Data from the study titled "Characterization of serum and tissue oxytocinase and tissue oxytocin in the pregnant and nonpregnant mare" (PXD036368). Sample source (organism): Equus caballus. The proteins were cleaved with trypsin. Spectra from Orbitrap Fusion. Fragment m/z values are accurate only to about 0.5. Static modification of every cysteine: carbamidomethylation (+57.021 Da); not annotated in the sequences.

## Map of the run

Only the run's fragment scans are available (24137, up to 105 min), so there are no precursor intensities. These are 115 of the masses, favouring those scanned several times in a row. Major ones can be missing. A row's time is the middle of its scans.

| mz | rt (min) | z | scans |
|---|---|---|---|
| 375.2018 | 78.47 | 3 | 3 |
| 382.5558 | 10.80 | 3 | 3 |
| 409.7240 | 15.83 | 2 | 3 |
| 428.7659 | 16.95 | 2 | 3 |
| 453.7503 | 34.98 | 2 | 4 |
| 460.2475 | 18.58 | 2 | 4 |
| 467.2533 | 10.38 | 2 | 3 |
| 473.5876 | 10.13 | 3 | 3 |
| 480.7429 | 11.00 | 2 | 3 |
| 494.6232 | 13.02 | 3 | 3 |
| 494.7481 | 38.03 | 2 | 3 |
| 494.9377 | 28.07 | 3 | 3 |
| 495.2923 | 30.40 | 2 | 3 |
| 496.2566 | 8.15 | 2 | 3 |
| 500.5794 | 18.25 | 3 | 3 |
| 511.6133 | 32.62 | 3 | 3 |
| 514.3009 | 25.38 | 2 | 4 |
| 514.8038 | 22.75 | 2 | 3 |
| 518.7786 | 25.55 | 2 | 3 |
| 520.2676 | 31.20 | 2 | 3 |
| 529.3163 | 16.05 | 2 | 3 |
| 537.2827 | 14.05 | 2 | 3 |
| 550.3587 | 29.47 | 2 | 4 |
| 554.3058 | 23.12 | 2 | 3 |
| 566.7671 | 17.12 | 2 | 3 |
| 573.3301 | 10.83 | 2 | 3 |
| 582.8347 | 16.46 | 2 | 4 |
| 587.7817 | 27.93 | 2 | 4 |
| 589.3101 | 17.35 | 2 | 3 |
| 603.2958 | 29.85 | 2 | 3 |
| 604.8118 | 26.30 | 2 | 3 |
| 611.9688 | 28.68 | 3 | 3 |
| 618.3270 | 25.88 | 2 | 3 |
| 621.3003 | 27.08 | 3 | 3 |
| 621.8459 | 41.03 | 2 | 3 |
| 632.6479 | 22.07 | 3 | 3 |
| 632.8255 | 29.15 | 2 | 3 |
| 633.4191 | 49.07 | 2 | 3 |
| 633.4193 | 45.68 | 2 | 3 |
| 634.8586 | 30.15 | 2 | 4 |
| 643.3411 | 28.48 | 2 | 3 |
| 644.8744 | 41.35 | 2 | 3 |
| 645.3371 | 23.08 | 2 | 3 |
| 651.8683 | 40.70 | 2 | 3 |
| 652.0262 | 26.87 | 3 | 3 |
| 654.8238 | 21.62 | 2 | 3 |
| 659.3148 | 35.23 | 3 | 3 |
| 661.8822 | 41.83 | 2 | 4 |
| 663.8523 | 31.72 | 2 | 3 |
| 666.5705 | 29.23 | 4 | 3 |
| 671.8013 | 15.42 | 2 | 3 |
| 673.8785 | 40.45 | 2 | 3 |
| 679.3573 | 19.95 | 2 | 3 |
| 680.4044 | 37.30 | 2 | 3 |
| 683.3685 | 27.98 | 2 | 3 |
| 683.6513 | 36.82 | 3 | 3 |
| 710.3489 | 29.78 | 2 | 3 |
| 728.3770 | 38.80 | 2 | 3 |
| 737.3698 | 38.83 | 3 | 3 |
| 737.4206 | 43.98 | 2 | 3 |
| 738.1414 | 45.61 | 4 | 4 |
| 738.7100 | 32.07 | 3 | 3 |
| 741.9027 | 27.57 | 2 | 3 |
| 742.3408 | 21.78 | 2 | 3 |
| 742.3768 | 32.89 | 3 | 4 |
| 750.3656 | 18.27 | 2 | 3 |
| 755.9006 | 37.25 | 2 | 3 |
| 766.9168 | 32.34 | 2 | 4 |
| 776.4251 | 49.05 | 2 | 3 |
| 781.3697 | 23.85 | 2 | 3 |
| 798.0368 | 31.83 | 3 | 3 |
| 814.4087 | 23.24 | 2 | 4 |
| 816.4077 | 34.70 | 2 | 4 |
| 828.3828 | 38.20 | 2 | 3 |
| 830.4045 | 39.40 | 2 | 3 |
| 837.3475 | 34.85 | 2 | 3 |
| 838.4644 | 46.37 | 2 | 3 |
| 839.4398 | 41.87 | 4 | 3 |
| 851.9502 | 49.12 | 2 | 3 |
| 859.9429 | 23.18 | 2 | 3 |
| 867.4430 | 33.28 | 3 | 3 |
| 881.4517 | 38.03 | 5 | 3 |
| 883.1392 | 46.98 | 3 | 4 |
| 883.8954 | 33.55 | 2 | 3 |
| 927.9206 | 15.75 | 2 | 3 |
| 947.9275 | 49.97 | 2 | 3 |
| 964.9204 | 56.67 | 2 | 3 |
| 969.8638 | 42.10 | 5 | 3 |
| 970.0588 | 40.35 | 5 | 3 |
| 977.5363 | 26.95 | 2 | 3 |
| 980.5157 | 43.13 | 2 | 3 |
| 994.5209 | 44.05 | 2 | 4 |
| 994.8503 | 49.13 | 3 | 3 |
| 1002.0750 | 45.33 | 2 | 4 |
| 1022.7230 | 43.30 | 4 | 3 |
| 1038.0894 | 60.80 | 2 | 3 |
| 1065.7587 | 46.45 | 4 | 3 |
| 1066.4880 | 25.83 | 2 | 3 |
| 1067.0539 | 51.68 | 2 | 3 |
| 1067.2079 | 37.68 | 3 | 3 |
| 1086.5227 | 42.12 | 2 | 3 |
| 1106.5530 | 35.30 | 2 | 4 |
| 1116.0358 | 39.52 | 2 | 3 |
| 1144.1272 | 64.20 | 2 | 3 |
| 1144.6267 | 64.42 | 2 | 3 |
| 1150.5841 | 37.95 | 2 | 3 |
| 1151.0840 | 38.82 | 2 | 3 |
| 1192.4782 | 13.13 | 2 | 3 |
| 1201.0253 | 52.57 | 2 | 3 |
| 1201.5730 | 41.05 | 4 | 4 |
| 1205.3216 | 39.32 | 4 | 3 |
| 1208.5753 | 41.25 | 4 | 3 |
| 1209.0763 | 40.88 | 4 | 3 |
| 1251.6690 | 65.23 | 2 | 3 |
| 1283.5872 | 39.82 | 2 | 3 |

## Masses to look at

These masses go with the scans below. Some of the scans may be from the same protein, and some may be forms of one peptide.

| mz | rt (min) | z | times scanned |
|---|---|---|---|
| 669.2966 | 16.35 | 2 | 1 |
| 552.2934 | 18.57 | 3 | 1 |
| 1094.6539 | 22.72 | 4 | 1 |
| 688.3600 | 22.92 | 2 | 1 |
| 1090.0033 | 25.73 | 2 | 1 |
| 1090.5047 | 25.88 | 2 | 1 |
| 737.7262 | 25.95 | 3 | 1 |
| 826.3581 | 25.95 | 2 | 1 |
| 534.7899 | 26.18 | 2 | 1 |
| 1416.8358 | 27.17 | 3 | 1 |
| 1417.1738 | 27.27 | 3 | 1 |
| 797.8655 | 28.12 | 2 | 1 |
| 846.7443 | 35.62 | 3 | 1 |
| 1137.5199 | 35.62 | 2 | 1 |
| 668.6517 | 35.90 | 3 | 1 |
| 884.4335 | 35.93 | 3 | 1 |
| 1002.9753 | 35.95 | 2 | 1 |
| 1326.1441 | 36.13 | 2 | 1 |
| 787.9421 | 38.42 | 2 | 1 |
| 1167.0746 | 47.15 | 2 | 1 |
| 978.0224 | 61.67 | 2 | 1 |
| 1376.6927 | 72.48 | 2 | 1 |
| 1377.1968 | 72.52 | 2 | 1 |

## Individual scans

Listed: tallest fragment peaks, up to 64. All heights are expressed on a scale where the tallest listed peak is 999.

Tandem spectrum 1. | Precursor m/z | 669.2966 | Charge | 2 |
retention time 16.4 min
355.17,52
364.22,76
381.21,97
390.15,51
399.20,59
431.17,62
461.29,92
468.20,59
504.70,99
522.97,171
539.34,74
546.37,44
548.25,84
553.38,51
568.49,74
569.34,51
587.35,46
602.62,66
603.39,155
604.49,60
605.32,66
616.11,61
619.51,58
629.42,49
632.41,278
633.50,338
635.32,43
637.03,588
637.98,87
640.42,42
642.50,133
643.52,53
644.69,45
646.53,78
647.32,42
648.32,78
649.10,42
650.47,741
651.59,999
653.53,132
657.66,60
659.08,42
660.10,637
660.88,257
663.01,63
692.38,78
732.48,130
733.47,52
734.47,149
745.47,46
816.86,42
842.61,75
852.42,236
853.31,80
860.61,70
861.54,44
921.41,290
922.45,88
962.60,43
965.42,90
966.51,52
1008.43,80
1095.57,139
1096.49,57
Ion assignments:
- y_3 +ENK, 390.15
- y_8, 921.41
- y_8++, 461.29
- y_9 +S, 1008.43
- y_9++, 504.70
- y_10 +S, 1095.57
- y_10++, 548.25
- b_6, 629.42
- y_6-NH3, 692.38
- b_4-H2O, 399.20
- precursor-H2O++, 660.10
- y_8 M+1, 922.45
- y_10 M+1, 1096.49
Likeliest peptide: EISSPDDGFENK, moderate, 80%

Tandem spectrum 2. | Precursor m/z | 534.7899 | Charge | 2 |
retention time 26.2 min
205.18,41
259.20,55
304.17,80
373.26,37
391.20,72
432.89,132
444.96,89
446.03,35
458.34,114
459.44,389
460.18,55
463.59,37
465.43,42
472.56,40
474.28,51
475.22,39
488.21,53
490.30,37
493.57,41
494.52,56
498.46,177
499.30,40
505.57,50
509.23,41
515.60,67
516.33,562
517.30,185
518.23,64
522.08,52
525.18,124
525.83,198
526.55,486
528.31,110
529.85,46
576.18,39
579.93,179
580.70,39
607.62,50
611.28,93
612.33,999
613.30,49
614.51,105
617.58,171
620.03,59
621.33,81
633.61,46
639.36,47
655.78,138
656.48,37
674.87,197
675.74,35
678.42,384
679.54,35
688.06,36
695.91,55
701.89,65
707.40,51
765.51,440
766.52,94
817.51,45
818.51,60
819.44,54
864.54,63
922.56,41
Ion assignments:
- y_4, 458.34
- y_5 +Y, 621.33
- y_6 +G, 678.42
- y_7 +S, 765.51
- y_8 +V, 864.54
- y_8++, 432.89
- b_2 +FG, 205.18
- b_3 +V, 304.17
- b_4 +S, 391.20
- b_6 +GY, 611.28
- b_9 +PTL, 922.56
- b_4-H2O, 373.26
- precursor-H2O++, 525.83
- y_6 M+1, 679.54
- y_7 M+1, 766.52
Likeliest peptide: FGVSGYPTLK, very strong, 99%

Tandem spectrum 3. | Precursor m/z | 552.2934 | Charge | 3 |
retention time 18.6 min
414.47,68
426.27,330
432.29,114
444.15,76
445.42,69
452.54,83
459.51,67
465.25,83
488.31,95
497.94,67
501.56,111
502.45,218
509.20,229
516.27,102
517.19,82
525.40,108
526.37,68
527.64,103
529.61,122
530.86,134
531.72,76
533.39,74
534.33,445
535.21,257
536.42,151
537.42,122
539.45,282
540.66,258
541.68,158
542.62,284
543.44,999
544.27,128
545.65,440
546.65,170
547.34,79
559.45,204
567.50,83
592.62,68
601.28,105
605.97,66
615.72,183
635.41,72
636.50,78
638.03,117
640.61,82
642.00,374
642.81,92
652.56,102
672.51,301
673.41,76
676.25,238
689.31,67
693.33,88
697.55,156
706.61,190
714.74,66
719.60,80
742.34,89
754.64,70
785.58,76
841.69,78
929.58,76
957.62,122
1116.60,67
Ion assignments:
- y_4, 426.27
- y_5 +L, 539.45
- y_6 +I, 652.56
- y_11++, 642.00
- y_12++ +E, 706.61
- y_14+++ +SV, 533.39
- b_9++, 502.45
- b_10 +I, 1116.60
- b_11++ +L, 615.72
- b_13++ +GG, 672.51
Likeliest peptide: GSVEPDRYVILGGHR, very strong, 99%

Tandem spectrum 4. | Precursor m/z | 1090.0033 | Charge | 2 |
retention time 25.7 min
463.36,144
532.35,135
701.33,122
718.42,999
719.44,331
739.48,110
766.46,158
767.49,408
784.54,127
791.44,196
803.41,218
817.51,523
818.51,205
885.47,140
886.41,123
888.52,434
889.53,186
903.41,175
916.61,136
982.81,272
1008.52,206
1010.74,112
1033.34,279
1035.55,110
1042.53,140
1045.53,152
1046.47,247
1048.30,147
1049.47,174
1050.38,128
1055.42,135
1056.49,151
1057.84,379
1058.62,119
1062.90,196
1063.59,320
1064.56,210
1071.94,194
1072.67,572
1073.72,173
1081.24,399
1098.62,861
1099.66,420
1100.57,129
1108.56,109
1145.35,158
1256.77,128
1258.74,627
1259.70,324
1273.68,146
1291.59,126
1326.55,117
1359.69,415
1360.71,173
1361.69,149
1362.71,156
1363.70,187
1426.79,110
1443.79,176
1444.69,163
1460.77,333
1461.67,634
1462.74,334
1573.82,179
Ion assignments:
- y_4, 532.35
- y_6 +GE, 718.42
- y_7 +V, 817.51
- y_8 +A, 888.52
- y_10 +PL, 1098.62
- y_11 +C, 1258.74
- y_12 +T, 1359.69
- y_13 +T, 1460.77
- y_14 +L, 1573.82
- y_18++, 982.81
- y_19++ +T, 1033.34
- b_12, 1291.59
- b_13 +A, 1362.71
- b_14 +V, 1461.67
- b_7-H2O, 701.33
- b_8-NH3, 803.41
- b_9-H2O, 903.41
- b_12-H2O, 1273.68
- a_5, 463.36
- y_13-NH3 or b_14-H2O, 1443.79
- precursor-H2O++, 1081.24
- y_7 M+1, 818.51
- y_8 M+1, 889.53
- y_10 M+1, 1099.66
- y_11 M+1, 1259.70
- y_12 M+1, 1360.71
- b_14 M+1, 1462.74
Likeliest peptide: NTM(+15.99)AGDLTTCPLAVGEQQEK, very strong, 99%

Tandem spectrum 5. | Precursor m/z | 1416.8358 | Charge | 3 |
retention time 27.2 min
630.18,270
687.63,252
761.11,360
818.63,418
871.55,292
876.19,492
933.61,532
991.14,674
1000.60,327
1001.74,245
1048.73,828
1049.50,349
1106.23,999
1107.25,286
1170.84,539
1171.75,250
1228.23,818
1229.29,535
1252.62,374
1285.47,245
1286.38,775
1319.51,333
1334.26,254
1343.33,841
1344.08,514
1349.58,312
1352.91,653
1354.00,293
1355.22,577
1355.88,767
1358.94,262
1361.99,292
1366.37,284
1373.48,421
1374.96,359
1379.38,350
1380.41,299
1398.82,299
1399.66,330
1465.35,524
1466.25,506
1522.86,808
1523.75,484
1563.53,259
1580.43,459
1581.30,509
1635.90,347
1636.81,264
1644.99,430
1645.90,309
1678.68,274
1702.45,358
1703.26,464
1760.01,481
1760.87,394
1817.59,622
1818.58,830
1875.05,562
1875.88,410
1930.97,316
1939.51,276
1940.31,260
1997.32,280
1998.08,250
Ion assignments:
- y_8, 871.55
- y_9 +E, 1000.60
- y_11++ +EE, 630.18
- y_12 +D, 1373.48
- y_12++, 687.63
- y_14 +DF, 1635.90
- y_16++ +DD, 933.61
- y_17++ +D, 991.14
- y_18++ +D, 1048.73
- y_19++ +D, 1106.23
- y_20++ +E, 1170.84
- y_21++ +D, 1228.23
- y_22++ +D, 1285.47
- y_23++ +D, 1343.33
- y_25++ +DE, 1465.35
- y_26++ +D, 1522.86
- y_27++ +D, 1580.43
- y_28++ +E, 1644.99
- y_29++ +D, 1702.45
- y_30++ +D, 1760.01
- y_31++ +D, 1817.59
- y_32++ +D, 1875.05
- y_33++ +E, 1939.51
- b_12, 1319.51
- b_14 +DE, 1563.53
- b_15 +D, 1678.68
- y_23-H2O++, 1334.26
- y_35+++ or b_24-H2O++, 1355.22
- y_24-H2O++ or y_24-NH3++, 1398.82
- y_9 M+1, 1001.74
- y_14 M+1, 1636.81
Likeliest peptide: LAADEDDDDEDDDEDDDEDDDDDDFDEEEAEEKAPVK via the M+1 peak, very strong, 99%

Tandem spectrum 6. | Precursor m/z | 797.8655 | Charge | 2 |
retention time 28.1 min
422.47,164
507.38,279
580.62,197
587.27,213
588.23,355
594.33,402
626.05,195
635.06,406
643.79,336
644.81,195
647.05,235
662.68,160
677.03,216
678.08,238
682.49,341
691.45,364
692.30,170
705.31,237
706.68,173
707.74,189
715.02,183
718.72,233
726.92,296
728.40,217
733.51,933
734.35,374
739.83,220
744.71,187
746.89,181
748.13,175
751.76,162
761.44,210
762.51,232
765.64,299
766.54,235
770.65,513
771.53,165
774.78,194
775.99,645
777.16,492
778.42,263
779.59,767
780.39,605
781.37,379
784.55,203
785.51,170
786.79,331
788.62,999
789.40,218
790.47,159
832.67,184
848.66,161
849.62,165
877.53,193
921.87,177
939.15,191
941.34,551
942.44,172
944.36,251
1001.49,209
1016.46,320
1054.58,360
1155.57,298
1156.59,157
Ion assignments:
- y_4, 507.38
- y_5 +S, 594.33
- y_8 +EM(+15.99)A, 941.34
- y_9 +L, 1054.58
- y_10 +T, 1155.57
- y_11++ +L, 635.06
- b_8, 1001.49
- precursor-H2O++, 788.62
- y_8 M+1, 942.44
- y_10 M+1, 1156.59
Likeliest peptide: YYLTLEM(+15.99)ASTACR, very strong, 99%

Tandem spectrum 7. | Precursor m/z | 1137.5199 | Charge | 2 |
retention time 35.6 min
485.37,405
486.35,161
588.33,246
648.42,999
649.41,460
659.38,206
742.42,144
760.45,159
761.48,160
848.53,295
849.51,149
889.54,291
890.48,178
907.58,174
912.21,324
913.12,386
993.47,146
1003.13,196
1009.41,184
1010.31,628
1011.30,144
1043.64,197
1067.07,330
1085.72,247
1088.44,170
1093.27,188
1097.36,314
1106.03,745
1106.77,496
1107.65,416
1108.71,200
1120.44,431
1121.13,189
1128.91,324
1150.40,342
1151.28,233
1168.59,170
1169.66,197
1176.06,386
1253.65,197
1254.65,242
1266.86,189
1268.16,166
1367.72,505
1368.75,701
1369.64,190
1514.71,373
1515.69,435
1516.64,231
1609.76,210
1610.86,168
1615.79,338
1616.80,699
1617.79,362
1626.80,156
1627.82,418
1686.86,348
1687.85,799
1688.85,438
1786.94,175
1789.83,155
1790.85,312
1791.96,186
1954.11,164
Ion assignments:
- y_3 +YFR, 485.37
- y_4 +Y, 648.42
- y_5 +I, 761.48
- y_6 +S, 848.53
- y_9 +GSN, 1106.77
- y_10 +M(+15.99), 1253.65
- y_11 +N, 1367.72
- y_12 +F, 1514.71
- y_13 +T, 1615.79
- y_14 +A, 1686.86
- b_6, 588.33
- b_7 +A, 659.38
- b_8 +T, 760.45
- b_9 +F, 907.58
- b_11 +NM(+15.99), 1168.59
- b_16, 1626.80
- b_17 +Y, 1789.83
- y_19-H2O++, 1093.27
- b_8-H2O, 742.42
- b_9-H2O, 889.54
- b_16-NH3, 1609.76
- precursor-H2O++, 1128.91
- y_3 M+1, 486.35
- y_4 M+1, 649.41
- y_6 M+1, 849.51
- y_9 M+1, 1107.65
- y_12 M+1, 1515.69
- b_16-NH3 M+1, 1610.86
Likeliest peptide: AAQM(+15.99)AVATFNM(+15.99)GSNSIYYFR, very strong, 99%

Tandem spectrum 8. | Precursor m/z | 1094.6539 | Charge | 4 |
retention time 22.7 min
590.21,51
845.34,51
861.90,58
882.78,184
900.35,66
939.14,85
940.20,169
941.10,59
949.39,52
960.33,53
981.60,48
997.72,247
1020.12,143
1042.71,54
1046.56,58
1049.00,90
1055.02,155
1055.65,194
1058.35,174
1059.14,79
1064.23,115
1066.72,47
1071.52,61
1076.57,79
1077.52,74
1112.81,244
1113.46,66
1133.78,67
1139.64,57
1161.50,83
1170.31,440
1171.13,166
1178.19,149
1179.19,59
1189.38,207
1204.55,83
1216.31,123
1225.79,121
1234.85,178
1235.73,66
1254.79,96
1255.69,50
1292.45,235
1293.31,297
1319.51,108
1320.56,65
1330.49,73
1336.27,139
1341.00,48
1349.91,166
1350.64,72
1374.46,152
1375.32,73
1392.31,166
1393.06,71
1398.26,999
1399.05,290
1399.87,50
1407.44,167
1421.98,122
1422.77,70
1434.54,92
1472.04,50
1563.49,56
Ion assignments:
- y_16++, 940.20
- y_17++ +D, 997.72
- y_18++ +D, 1055.02
- y_19++ +D, 1112.81
- y_20++ +D, 1170.31
- y_21++ +E, 1234.85
- y_22++ +D, 1292.45
- y_23++ +D, 1349.91
- y_24++ +D, 1407.44
- y_26+++ +DE, 1020.12
- y_27+++ +D, 1058.35
- y_31+++, 1216.31
- y_32+++ +D, 1254.79
- y_35+++ +DED, 1374.46
- b_8, 845.34
- b_9 +D, 960.33
- b_11 +ED, 1204.55
- b_12 +D, 1319.51
- b_13 +D, 1434.54
- b_14 +E, 1563.49
- b_10-H2O, 1071.52
- y_36+++ or y_24-H2O++, 1398.26
- b_12 M+1, 1320.56
Likeliest peptide: LAADEDDDDEDDDEDDDEDDDDDDFDEEEAEEKAPVKK, very strong, 99%

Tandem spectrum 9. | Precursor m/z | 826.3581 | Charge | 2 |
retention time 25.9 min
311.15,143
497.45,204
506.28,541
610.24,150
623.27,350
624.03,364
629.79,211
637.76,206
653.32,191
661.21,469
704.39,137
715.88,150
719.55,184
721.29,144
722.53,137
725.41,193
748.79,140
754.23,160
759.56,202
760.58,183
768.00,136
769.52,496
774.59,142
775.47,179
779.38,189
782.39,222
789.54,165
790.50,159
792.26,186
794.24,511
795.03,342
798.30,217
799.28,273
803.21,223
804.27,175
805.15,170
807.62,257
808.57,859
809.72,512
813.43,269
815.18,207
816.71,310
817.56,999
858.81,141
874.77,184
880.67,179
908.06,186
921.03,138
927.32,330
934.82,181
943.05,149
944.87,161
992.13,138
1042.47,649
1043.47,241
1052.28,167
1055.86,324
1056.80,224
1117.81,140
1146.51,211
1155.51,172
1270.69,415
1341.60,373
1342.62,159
Ion assignments:
- y_4, 506.28
- y_5 +M(+15.99), 653.32
- y_6 +C, 813.43
- y_7 +N, 927.32
- y_8 +D, 1042.47
- y_9 +I, 1155.51
- y_10 +D, 1270.69
- y_11 +A, 1341.60
- y_13++ +PV, 769.52
- b_3 +NPV, 311.15
- b_6 +ADI, 610.24
- b_7 +D, 725.41
- b_10 +NCM(+15.99), 1146.51
- precursor-H2O++, 817.56
- y_8 M+1, 1043.47
- y_11 M+1, 1342.62
Likeliest peptide: NPVADIDNCM(+15.99)PFDK, very strong, 99%

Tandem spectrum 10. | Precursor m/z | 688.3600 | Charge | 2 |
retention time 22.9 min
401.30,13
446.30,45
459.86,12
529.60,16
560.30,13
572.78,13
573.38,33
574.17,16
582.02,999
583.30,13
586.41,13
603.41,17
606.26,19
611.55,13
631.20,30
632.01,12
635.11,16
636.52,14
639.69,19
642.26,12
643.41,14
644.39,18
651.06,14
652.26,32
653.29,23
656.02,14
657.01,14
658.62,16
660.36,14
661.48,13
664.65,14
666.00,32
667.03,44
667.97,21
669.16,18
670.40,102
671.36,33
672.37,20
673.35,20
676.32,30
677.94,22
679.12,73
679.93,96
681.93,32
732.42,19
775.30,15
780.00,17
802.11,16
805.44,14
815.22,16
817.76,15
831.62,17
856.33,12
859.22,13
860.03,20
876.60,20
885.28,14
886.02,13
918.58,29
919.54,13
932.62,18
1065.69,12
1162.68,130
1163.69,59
Ion assignments:
- y_7, 918.58
- y_9 +PF, 1162.68
- y_9++, 582.02
- y_7 M+1, 919.54
- y_9 M+1, 1163.69
Likeliest peptide: NVPFSVENKWR, very strong, 99%

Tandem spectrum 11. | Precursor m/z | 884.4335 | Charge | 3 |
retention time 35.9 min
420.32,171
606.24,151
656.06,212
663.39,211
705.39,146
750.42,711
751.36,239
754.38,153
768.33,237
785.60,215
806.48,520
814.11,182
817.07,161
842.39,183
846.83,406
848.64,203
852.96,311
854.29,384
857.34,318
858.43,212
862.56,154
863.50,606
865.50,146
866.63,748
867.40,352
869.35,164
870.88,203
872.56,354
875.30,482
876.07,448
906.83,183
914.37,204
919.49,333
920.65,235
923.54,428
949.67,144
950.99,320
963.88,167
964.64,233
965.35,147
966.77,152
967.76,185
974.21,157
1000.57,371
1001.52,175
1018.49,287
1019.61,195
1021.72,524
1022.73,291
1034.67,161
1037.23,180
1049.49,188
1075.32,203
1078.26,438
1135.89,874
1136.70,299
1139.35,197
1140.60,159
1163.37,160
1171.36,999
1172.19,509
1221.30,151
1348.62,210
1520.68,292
Ion assignments:
- y_7, 705.39
- y_8 +T, 806.48
- y_9 +I, 919.49
- y_10 +V, 1018.49
- y_16++, 906.83
- y_17++ +N, 963.88
- y_18++ +D, 1021.72
- y_19++ +I, 1078.26
- y_20++ +D, 1135.89
- y_21++ +A, 1171.36
- y_22+++ +V, 814.11
- y_23+++ +P, 846.83
- b_15++, 866.63
- b_16++ +I, 923.54
- b_17++ +T, 974.21
- b_19++ +TT, 1075.32
- b_16-H2O++, 914.37
- y_9 M+1, 920.65
- y_10 M+1, 1019.61
Likeliest peptide: NPVADIDNCM(+15.99)PFDKVITTTGSAIR, moderate, 80%; or NPVADIDNCMP(+15.99)FDKVITTTGSAIR, very weak, 5%
Same sequence; the site is what is uncertain.

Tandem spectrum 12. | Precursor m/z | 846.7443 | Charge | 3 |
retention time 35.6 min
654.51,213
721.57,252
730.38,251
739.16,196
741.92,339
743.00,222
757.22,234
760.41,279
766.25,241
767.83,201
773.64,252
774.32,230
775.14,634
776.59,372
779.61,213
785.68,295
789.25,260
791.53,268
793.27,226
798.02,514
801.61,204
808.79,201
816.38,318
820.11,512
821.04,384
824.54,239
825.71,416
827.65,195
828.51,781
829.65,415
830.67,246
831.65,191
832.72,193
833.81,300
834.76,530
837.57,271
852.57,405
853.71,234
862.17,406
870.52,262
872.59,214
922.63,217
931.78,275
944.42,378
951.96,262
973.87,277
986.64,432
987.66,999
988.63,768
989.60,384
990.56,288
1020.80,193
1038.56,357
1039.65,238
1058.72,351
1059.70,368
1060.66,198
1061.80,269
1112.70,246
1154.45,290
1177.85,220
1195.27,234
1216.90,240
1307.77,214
Ion assignments:
- y_8, 852.57
- y_9 +W, 1038.56
- y_14++, 798.02
- y_15++ +K, 862.17
- y_20++, 1177.85
- b_7, 816.38
- b_8 +K, 944.42
- b_15++, 872.59
- y_8 M+1, 853.71
- y_9 M+1, 1039.65
Likeliest peptide: ALFQDLQKPSQDEWGTTLDAM(+15.99)K, strong, 90%

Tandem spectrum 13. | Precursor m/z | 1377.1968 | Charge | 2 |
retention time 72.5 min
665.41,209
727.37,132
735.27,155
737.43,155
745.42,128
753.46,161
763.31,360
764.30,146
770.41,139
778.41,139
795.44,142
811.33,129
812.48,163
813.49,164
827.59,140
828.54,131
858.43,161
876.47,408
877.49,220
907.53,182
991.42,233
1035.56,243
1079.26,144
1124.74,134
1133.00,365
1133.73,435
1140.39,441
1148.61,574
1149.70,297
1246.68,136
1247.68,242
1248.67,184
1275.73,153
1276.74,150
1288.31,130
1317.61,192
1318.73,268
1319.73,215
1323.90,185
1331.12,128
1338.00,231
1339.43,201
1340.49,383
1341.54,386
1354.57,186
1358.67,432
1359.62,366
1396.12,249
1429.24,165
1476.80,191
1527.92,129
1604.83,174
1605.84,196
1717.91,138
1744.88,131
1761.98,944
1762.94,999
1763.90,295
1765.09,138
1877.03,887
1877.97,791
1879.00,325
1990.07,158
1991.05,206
Ion assignments:
- y_6, 665.41
- y_7 +I, 778.41
- y_8 +E, 907.53
- y_9 +Q, 1035.56
- y_10 +L, 1148.61
- y_11 +V, 1247.68
- y_12 +A, 1318.73
- y_14 +GT, 1476.80
- y_17 +PTS, 1761.98
- y_18 +D, 1877.03
- y_19 +I, 1990.07
- y_22++ +FGA, 1133.00
- y_24++ +WV, 1275.73
- b_7, 763.31
- b_8 +I, 876.47
- b_9 +D, 991.42
- b_16, 1604.83
- b_17 +L, 1717.91
- y_17-NH3, 1744.88
- b_7-H2O, 745.42
- b_8-H2O, 858.43
- a_7, 735.27
- b_7 M+1, 764.30
- b_8 M+1, 877.49
- y_10 M+1, 1149.70
- y_11 M+1, 1248.67
- y_12 M+1, 1319.73
- b_16 M+1, 1605.84
- y_17 M+1, 1762.94
- y_18 M+1, 1877.97
- y_19 M+1, 1991.05
Likeliest peptide: DSWVFGAIDPTSGTAVLQEIVQSFGK via the M+1 peak, very strong, 99%

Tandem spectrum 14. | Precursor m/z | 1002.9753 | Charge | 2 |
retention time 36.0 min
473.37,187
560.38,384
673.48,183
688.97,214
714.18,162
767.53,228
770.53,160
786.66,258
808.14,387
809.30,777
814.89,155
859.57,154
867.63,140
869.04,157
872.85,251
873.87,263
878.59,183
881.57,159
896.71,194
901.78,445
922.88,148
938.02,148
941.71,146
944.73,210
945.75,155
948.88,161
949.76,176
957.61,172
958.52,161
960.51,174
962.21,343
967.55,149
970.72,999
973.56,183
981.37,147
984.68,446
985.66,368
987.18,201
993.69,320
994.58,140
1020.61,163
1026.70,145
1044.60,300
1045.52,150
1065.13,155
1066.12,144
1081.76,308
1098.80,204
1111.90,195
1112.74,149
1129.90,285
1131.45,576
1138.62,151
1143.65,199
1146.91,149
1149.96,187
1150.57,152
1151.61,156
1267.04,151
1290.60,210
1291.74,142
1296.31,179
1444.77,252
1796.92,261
Ion assignments:
- y_4, 473.37
- y_5 +S, 560.38
- y_6 +I, 673.48
- y_7 +W, 859.57
- y_8 +N, 973.56
- y_9 +A, 1044.60
- y_10 +V, 1143.65
- y_11 +F, 1290.60
- y_15++, 901.78
- b_8, 960.51
- b_12, 1444.77
- precursor-H2O++, 993.69
- y_9 M+1, 1045.52
- y_11 M+1, 1291.74
Likeliest peptide: DSHNM(+15.99)IFVANWISPNSR via the M+1 peak, very strong, 99%

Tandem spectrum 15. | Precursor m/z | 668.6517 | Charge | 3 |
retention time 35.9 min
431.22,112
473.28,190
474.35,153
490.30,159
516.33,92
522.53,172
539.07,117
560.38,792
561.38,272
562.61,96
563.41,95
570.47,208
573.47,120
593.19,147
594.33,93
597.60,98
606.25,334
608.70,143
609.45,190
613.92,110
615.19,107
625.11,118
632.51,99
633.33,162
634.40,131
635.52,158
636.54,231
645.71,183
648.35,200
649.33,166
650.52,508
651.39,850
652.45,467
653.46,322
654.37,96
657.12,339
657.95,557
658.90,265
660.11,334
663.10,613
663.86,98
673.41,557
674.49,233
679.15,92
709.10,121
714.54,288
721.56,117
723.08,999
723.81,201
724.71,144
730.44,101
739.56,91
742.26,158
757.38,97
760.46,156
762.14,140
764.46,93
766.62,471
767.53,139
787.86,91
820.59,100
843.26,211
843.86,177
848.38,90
Ion assignments:
- y_4, 473.28
- y_5 +S, 560.38
- y_6 +I, 673.41
- b_9++, 516.33
- b_10++ +N, 573.47
- b_12++ +WI, 723.08
- b_13++ +S, 766.62
- precursor-H2O+++, 663.10
- y_5 M+1, 561.38
- y_6 M+1, 674.49
Likeliest peptide: DSHNM(+15.99)IFVANWISPNSR, very strong, 99%

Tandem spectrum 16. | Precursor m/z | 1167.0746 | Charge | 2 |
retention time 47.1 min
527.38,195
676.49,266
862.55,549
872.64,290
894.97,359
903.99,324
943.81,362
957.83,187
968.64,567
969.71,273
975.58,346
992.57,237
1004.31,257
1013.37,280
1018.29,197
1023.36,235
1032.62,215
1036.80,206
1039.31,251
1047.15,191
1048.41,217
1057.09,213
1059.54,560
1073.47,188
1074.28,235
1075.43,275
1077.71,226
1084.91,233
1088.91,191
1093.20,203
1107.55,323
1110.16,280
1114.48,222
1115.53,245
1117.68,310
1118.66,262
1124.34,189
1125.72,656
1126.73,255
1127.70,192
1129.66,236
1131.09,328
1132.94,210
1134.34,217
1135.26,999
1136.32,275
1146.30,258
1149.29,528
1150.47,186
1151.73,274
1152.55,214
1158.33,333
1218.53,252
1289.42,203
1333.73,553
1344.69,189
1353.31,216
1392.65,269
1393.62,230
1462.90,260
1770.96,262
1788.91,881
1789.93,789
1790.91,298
Ion assignments:
- y_5, 676.49
- y_7 +GE, 862.55
- y_8 +I, 975.58
- y_11 +DNE, 1333.73
- y_15, 1788.91
- y_15++, 894.97
- y_16++ +F, 968.64
- y_17++ +A, 1004.31
- y_18++ +G, 1032.62
- y_20++ +GI, 1117.68
- b_9, 872.64
- b_11 +QD, 1115.53
- b_17, 1770.96
- b_6-H2O, 527.38
- precursor-H2O++, 1158.33
- y_15 M+1, 1789.93
Likeliest peptide: VGIGAFPTEQDNEIGELLQM(+15.99)R, very strong, 99%

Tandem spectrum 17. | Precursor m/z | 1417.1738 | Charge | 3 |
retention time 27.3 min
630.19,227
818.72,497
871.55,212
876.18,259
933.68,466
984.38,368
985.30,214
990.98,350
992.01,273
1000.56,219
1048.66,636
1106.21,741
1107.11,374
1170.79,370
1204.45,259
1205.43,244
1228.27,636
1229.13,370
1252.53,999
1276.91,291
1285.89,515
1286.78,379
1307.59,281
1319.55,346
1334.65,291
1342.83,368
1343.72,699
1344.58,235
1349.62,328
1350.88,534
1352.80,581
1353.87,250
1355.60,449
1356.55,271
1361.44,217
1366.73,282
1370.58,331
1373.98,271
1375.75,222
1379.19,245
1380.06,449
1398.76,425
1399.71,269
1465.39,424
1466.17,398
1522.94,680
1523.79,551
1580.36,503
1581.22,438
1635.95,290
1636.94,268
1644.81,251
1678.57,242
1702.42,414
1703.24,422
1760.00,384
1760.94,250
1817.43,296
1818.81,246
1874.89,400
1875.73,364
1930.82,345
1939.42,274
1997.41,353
Ion assignments:
- y_8, 871.55
- y_9 +E, 1000.56
- y_11++ +EE, 630.19
- y_15++, 876.18
- y_16++ +D, 933.68
- y_17++ +D, 990.98
- y_18++ +D, 1048.66
- y_19++ +D, 1106.21
- y_20++ +E, 1170.79
- y_21++ +D, 1228.27
- y_22++ +D, 1285.89
- y_23++ +D, 1342.83
- y_25++ +DE, 1465.39
- y_26++ +D, 1522.94
- y_27++ +D, 1580.36
- y_28++ +E, 1644.81
- y_29++ +D, 1702.42
- y_30++ +D, 1760.00
- y_31++ +D, 1817.43
- y_32++ +D, 1874.89
- y_33++ +E, 1939.42
- y_36+++ +AAD, 1379.19
- b_11, 1204.45
- b_12 +D, 1319.55
- b_15 +DED, 1678.57
- b_11 M+1, 1205.43
Likeliest peptide: LAADEDDDDEDDDEDDDEDDDDDDFDEEEAEEKAPVK via the M+2 peak, very strong, 99%

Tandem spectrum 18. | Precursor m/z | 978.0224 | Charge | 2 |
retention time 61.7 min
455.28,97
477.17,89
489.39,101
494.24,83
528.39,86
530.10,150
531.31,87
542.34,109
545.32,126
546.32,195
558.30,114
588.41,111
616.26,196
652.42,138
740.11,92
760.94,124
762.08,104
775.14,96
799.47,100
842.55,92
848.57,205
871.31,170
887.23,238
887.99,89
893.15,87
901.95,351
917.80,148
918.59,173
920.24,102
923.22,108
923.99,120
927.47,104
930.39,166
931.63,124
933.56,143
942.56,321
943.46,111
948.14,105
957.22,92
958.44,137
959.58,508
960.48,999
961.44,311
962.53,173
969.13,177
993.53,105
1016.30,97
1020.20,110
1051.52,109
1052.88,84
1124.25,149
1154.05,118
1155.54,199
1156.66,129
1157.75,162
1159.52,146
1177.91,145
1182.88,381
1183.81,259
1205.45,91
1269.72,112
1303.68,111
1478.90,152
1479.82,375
Ion assignments:
- y_4, 489.39
- y_5 +Y, 652.42
- y_8 +Q(+0.98)LV, 993.53
- y_10 +LY, 1269.72
- y_12 +PL, 1479.82
- b_7, 799.47
- b_11, 1303.68
- a_5, 545.32
- precursor-H2O++, 969.13
Likeliest peptide: VDCTPLLYQ(+0.98)LVYQLTK, very weak, 25%

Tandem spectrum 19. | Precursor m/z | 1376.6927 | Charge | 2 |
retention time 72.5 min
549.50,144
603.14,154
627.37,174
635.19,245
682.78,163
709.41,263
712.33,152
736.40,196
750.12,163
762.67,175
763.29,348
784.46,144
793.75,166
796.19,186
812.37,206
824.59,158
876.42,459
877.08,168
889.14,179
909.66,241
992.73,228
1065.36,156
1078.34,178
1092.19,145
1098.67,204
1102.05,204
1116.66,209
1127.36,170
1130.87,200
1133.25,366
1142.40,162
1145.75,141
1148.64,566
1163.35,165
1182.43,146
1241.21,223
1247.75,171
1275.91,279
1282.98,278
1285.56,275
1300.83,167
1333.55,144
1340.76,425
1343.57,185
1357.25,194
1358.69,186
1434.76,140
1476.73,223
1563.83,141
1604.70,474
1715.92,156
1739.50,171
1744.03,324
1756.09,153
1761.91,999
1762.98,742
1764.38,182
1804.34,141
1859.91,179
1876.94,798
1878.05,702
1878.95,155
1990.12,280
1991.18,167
Ion assignments:
- y_10, 1148.64
- y_11 +V, 1247.75
- y_14 +GTA, 1476.73
- y_15 +S, 1563.83
- y_17 +PT, 1761.91
- y_18 +D, 1876.94
- y_19 +I, 1990.12
- y_22++ +FGA, 1133.25
- y_24++ +WV, 1275.91
- b_5, 635.19
- b_7 +GA, 763.29
- b_8 +I, 876.42
- b_13, 1333.55
- b_14 +T, 1434.76
- b_16 +AV, 1604.70
- y_18-NH3, 1859.91
- y_17 M+1, 1762.98
- y_18 M+1, 1878.05
- y_19 M+1, 1991.18
Likeliest peptide: DSWVFGAIDPTSGTAVLQEIVQSFGK, very strong, 99%

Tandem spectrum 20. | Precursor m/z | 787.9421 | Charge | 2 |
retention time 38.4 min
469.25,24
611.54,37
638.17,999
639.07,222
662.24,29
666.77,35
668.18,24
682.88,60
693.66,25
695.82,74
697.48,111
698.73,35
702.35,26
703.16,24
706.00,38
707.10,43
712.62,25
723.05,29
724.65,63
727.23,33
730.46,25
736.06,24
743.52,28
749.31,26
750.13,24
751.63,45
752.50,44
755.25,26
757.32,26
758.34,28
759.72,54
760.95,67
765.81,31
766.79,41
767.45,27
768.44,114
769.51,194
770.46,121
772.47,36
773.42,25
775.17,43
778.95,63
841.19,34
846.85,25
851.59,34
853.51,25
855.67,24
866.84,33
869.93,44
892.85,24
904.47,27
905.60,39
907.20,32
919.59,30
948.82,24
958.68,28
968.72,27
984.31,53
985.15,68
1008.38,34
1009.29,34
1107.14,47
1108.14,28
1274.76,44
Ion assignments: nothing assigned
Likeliest peptide: no peptide assigned

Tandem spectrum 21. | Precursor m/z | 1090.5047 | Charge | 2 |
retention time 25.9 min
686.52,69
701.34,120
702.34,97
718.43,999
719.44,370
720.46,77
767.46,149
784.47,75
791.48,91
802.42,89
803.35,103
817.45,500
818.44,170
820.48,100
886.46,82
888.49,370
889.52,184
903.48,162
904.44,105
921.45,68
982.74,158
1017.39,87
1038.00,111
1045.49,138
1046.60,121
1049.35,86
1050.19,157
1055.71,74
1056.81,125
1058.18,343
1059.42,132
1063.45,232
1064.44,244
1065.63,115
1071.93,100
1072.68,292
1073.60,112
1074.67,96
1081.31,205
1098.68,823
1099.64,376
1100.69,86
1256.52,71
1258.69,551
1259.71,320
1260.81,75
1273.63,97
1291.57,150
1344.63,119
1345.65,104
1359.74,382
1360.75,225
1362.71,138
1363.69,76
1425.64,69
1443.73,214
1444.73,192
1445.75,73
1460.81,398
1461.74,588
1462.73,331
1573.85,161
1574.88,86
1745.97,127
Ion assignments:
- y_6, 718.43
- y_7 +V, 817.45
- y_8 +A, 888.49
- y_10 +PL, 1098.68
- y_11 +C, 1258.69
- y_12 +T, 1359.74
- y_13 +T, 1460.81
- y_14 +L, 1573.85
- y_16 +GD, 1745.97
- y_18++ +M(+15.99)A, 982.74
- b_8, 820.48
- b_9 +T, 921.45
- b_12 +CPL, 1291.57
- b_13 +A, 1362.71
- b_14 +V, 1461.74
- b_8-H2O, 802.42
- b_8-NH3, 803.35
- b_9-H2O, 903.48
- b_10-H2O, 1063.45
- b_10-NH3, 1064.44
- b_12-H2O, 1273.63
- b_13-H2O, 1344.63
- b_7-H2O or y_6-NH3, 701.34
- b_14-H2O or y_13-NH3, 1443.73
- precursor-H2O++, 1081.31
- y_7 M+1, 818.44
- y_8 M+1, 889.52
- b_10-NH3 M+1, 1065.63
- y_10 M+1, 1099.64
- y_11 M+1, 1259.71
- y_12 M+1, 1360.75
- b_13 M+1, 1363.69
- b_14 M+1, 1462.73
- y_14 M+1, 1574.88
Likeliest peptide: NTM(+15.99)AGDLTTCPLAVGEQQEK via the M+1 peak, very strong, 99%

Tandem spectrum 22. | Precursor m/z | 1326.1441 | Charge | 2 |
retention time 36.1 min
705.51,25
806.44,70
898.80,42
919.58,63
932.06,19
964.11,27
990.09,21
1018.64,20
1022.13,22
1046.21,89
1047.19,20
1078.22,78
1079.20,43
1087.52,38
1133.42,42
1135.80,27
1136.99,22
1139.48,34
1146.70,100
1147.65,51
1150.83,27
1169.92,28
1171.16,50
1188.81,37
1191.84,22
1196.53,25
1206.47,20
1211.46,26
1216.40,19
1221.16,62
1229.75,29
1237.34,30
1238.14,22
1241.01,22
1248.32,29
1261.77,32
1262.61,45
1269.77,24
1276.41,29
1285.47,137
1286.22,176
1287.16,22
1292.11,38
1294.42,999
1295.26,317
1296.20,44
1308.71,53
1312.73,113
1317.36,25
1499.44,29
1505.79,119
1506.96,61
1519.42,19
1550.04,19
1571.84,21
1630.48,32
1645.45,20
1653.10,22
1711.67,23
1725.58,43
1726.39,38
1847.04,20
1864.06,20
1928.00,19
Ion assignments:
- y_7, 705.51
- y_8 +T, 806.44
- y_9 +I, 919.58
- y_10 +V, 1018.64
- y_11 +K, 1146.70
- y_12 +D, 1261.77
- y_15 +M(+15.99)PF, 1653.10
- y_17++ +NC, 964.11
- y_19++ +ID, 1078.22
- y_20++ +D, 1135.80
- y_21++ +A, 1171.16
- y_14 or b_13, 1505.79
- precursor-H2O++, 1317.36
- y_11 M+1, 1147.65
Likeliest peptide: NPVADIDNCM(+15.99)PFDKVITTTGSAIR, strong, 85%

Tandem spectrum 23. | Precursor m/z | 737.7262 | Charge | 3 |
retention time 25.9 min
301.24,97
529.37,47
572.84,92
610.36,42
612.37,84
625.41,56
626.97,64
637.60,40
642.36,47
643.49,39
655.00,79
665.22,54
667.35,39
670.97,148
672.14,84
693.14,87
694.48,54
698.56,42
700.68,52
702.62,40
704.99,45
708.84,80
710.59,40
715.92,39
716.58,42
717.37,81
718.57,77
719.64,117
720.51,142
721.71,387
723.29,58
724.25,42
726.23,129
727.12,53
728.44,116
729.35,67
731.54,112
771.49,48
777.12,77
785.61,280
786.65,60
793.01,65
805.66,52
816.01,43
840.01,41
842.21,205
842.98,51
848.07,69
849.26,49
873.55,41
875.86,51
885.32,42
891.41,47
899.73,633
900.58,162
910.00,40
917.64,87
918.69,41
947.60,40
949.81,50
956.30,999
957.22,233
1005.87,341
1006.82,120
Ion assignments:
- y_13++, 693.14
- y_14++ +G, 721.71
- y_15++ +Q, 785.61
- y_16++ +I, 842.21
- y_17++ +D, 899.73
- y_18++ +L, 956.30
- y_19++ +V, 1005.87
- y_19+++, 670.97
- b_3 +SNV, 301.24
- b_5 +LD, 529.37
- b_6 +I, 642.36
- b_11++, 572.84
Likeliest peptide: SNVLDIQGSTEGSAIKDHVLK, strong, 90%

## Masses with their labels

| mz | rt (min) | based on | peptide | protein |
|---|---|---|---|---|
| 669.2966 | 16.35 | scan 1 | EISSPDDGFENK (uncertain) | N-acetylated-alpha-linked acidic dipeptidase 2 (A0A9L0RUG9), if the peptide is right |
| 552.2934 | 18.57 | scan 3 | GSVEPDRYVILGGHR | N-acetylated-alpha-linked acidic dipeptidase 2 (A0A9L0RUG9) |
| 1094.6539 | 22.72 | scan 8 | LAADEDDDDEDDDEDDDEDDDDDDFDEEEAEEKAPVKK | NPM1 |
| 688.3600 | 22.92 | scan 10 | NVPFSVENKWR | Cytochrome c oxidase subunit 7C, mitochondrial (A0A3Q2I0G5) |
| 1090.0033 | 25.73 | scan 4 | NTM(+15.99)AGDLTTCPLAVGEQQEK | CST6 |
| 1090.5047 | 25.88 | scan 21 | NTM(+15.99)AGDLTTCPLAVGEQQEK via the M+1 peak | CST6 |
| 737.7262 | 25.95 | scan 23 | SNVLDIQGSTEGSAIKDHVLK | PDIA4 |
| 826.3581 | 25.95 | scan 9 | NPVADIDNCM(+15.99)PFDK | PLET1 |
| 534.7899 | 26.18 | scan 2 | FGVSGYPTLK | PDIA4 |
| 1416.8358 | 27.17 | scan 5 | LAADEDDDDEDDDEDDDEDDDDDDFDEEEAEEKAPVK via the M+1 peak | NPM1 |
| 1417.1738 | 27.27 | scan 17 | LAADEDDDDEDDDEDDDEDDDDDDFDEEEAEEKAPVK via the M+2 peak | NPM1 |
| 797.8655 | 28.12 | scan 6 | YYLTLEM(+15.99)ASTACR | CST6 |
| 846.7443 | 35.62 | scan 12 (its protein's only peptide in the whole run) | ALFQDLQKPSQDEWGTTLDAM(+15.99)K | FTL (rests on one peptide) |
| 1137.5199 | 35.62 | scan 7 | AAQM(+15.99)AVATFNM(+15.99)GSNSIYYFR | CST6 |
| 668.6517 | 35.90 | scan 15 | DSHNM(+15.99)IFVANWISPNSR | PLET1 |
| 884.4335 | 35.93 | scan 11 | NPVADIDNCM(+15.99)PFDKVITTTGSAIR (site uncertain) | PLET1 |
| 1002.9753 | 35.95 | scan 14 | DSHNM(+15.99)IFVANWISPNSR via the M+1 peak | PLET1 |
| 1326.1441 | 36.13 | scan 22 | NPVADIDNCM(+15.99)PFDKVITTTGSAIR | PLET1 |
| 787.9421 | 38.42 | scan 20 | unassigned | - |
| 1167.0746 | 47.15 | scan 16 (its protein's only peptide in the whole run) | VGIGAFPTEQDNEIGELLQM(+15.99)R | ADSS2 (rests on one peptide) |
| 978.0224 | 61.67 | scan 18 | VDCTPLLYQ(+0.98)LVYQLTK (only a guess) | N-acetylated-alpha-linked acidic dipeptidase 2 (A0A9L0RUG9), if the peptide is right |
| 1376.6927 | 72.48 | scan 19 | DSWVFGAIDPTSGTAVLQEIVQSFGK | N-acetylated-alpha-linked acidic dipeptidase 2 (A0A9L0RUG9) |
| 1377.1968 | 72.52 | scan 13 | DSWVFGAIDPTSGTAVLQEIVQSFGK via the M+1 peak | N-acetylated-alpha-linked acidic dipeptidase 2 (A0A9L0RUG9) |

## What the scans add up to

- Scans 2 and 23: 2 peptides of Protein disulfide-isomerase (PDIA4, F6WGL8). These scans cover residues 735-744 and 974-994 of its 1248 residues.
- Scans 3, 13 and 19: 2 peptides of N-acetylated-alpha-linked acidic dipeptidase 2 (A0A9L0RUG9). These scans cover residues 341-381 of its 703 residues. Scans 1 and 18 may belong here too.
- Scans 4, 6, 7 and 21: 3 peptides of Cystatin E/M (CST6, A0A9L0R179). These scans cover residues 53-72, 89-101 and 103-122 of its 149 residues.
- Scans 5, 8 and 17: 2 peptides of Nucleophosmin (NPM1, F6X9D3). These scans cover residues 348-385 of its 484 residues.
- Scans 9, 11, 14, 15 and 22: 3 peptides of Placenta-expressed transcript 1 protein (PLET1, A0A3Q2HZL6). These scans cover residues 25-48 and 105-121 of its 240 residues.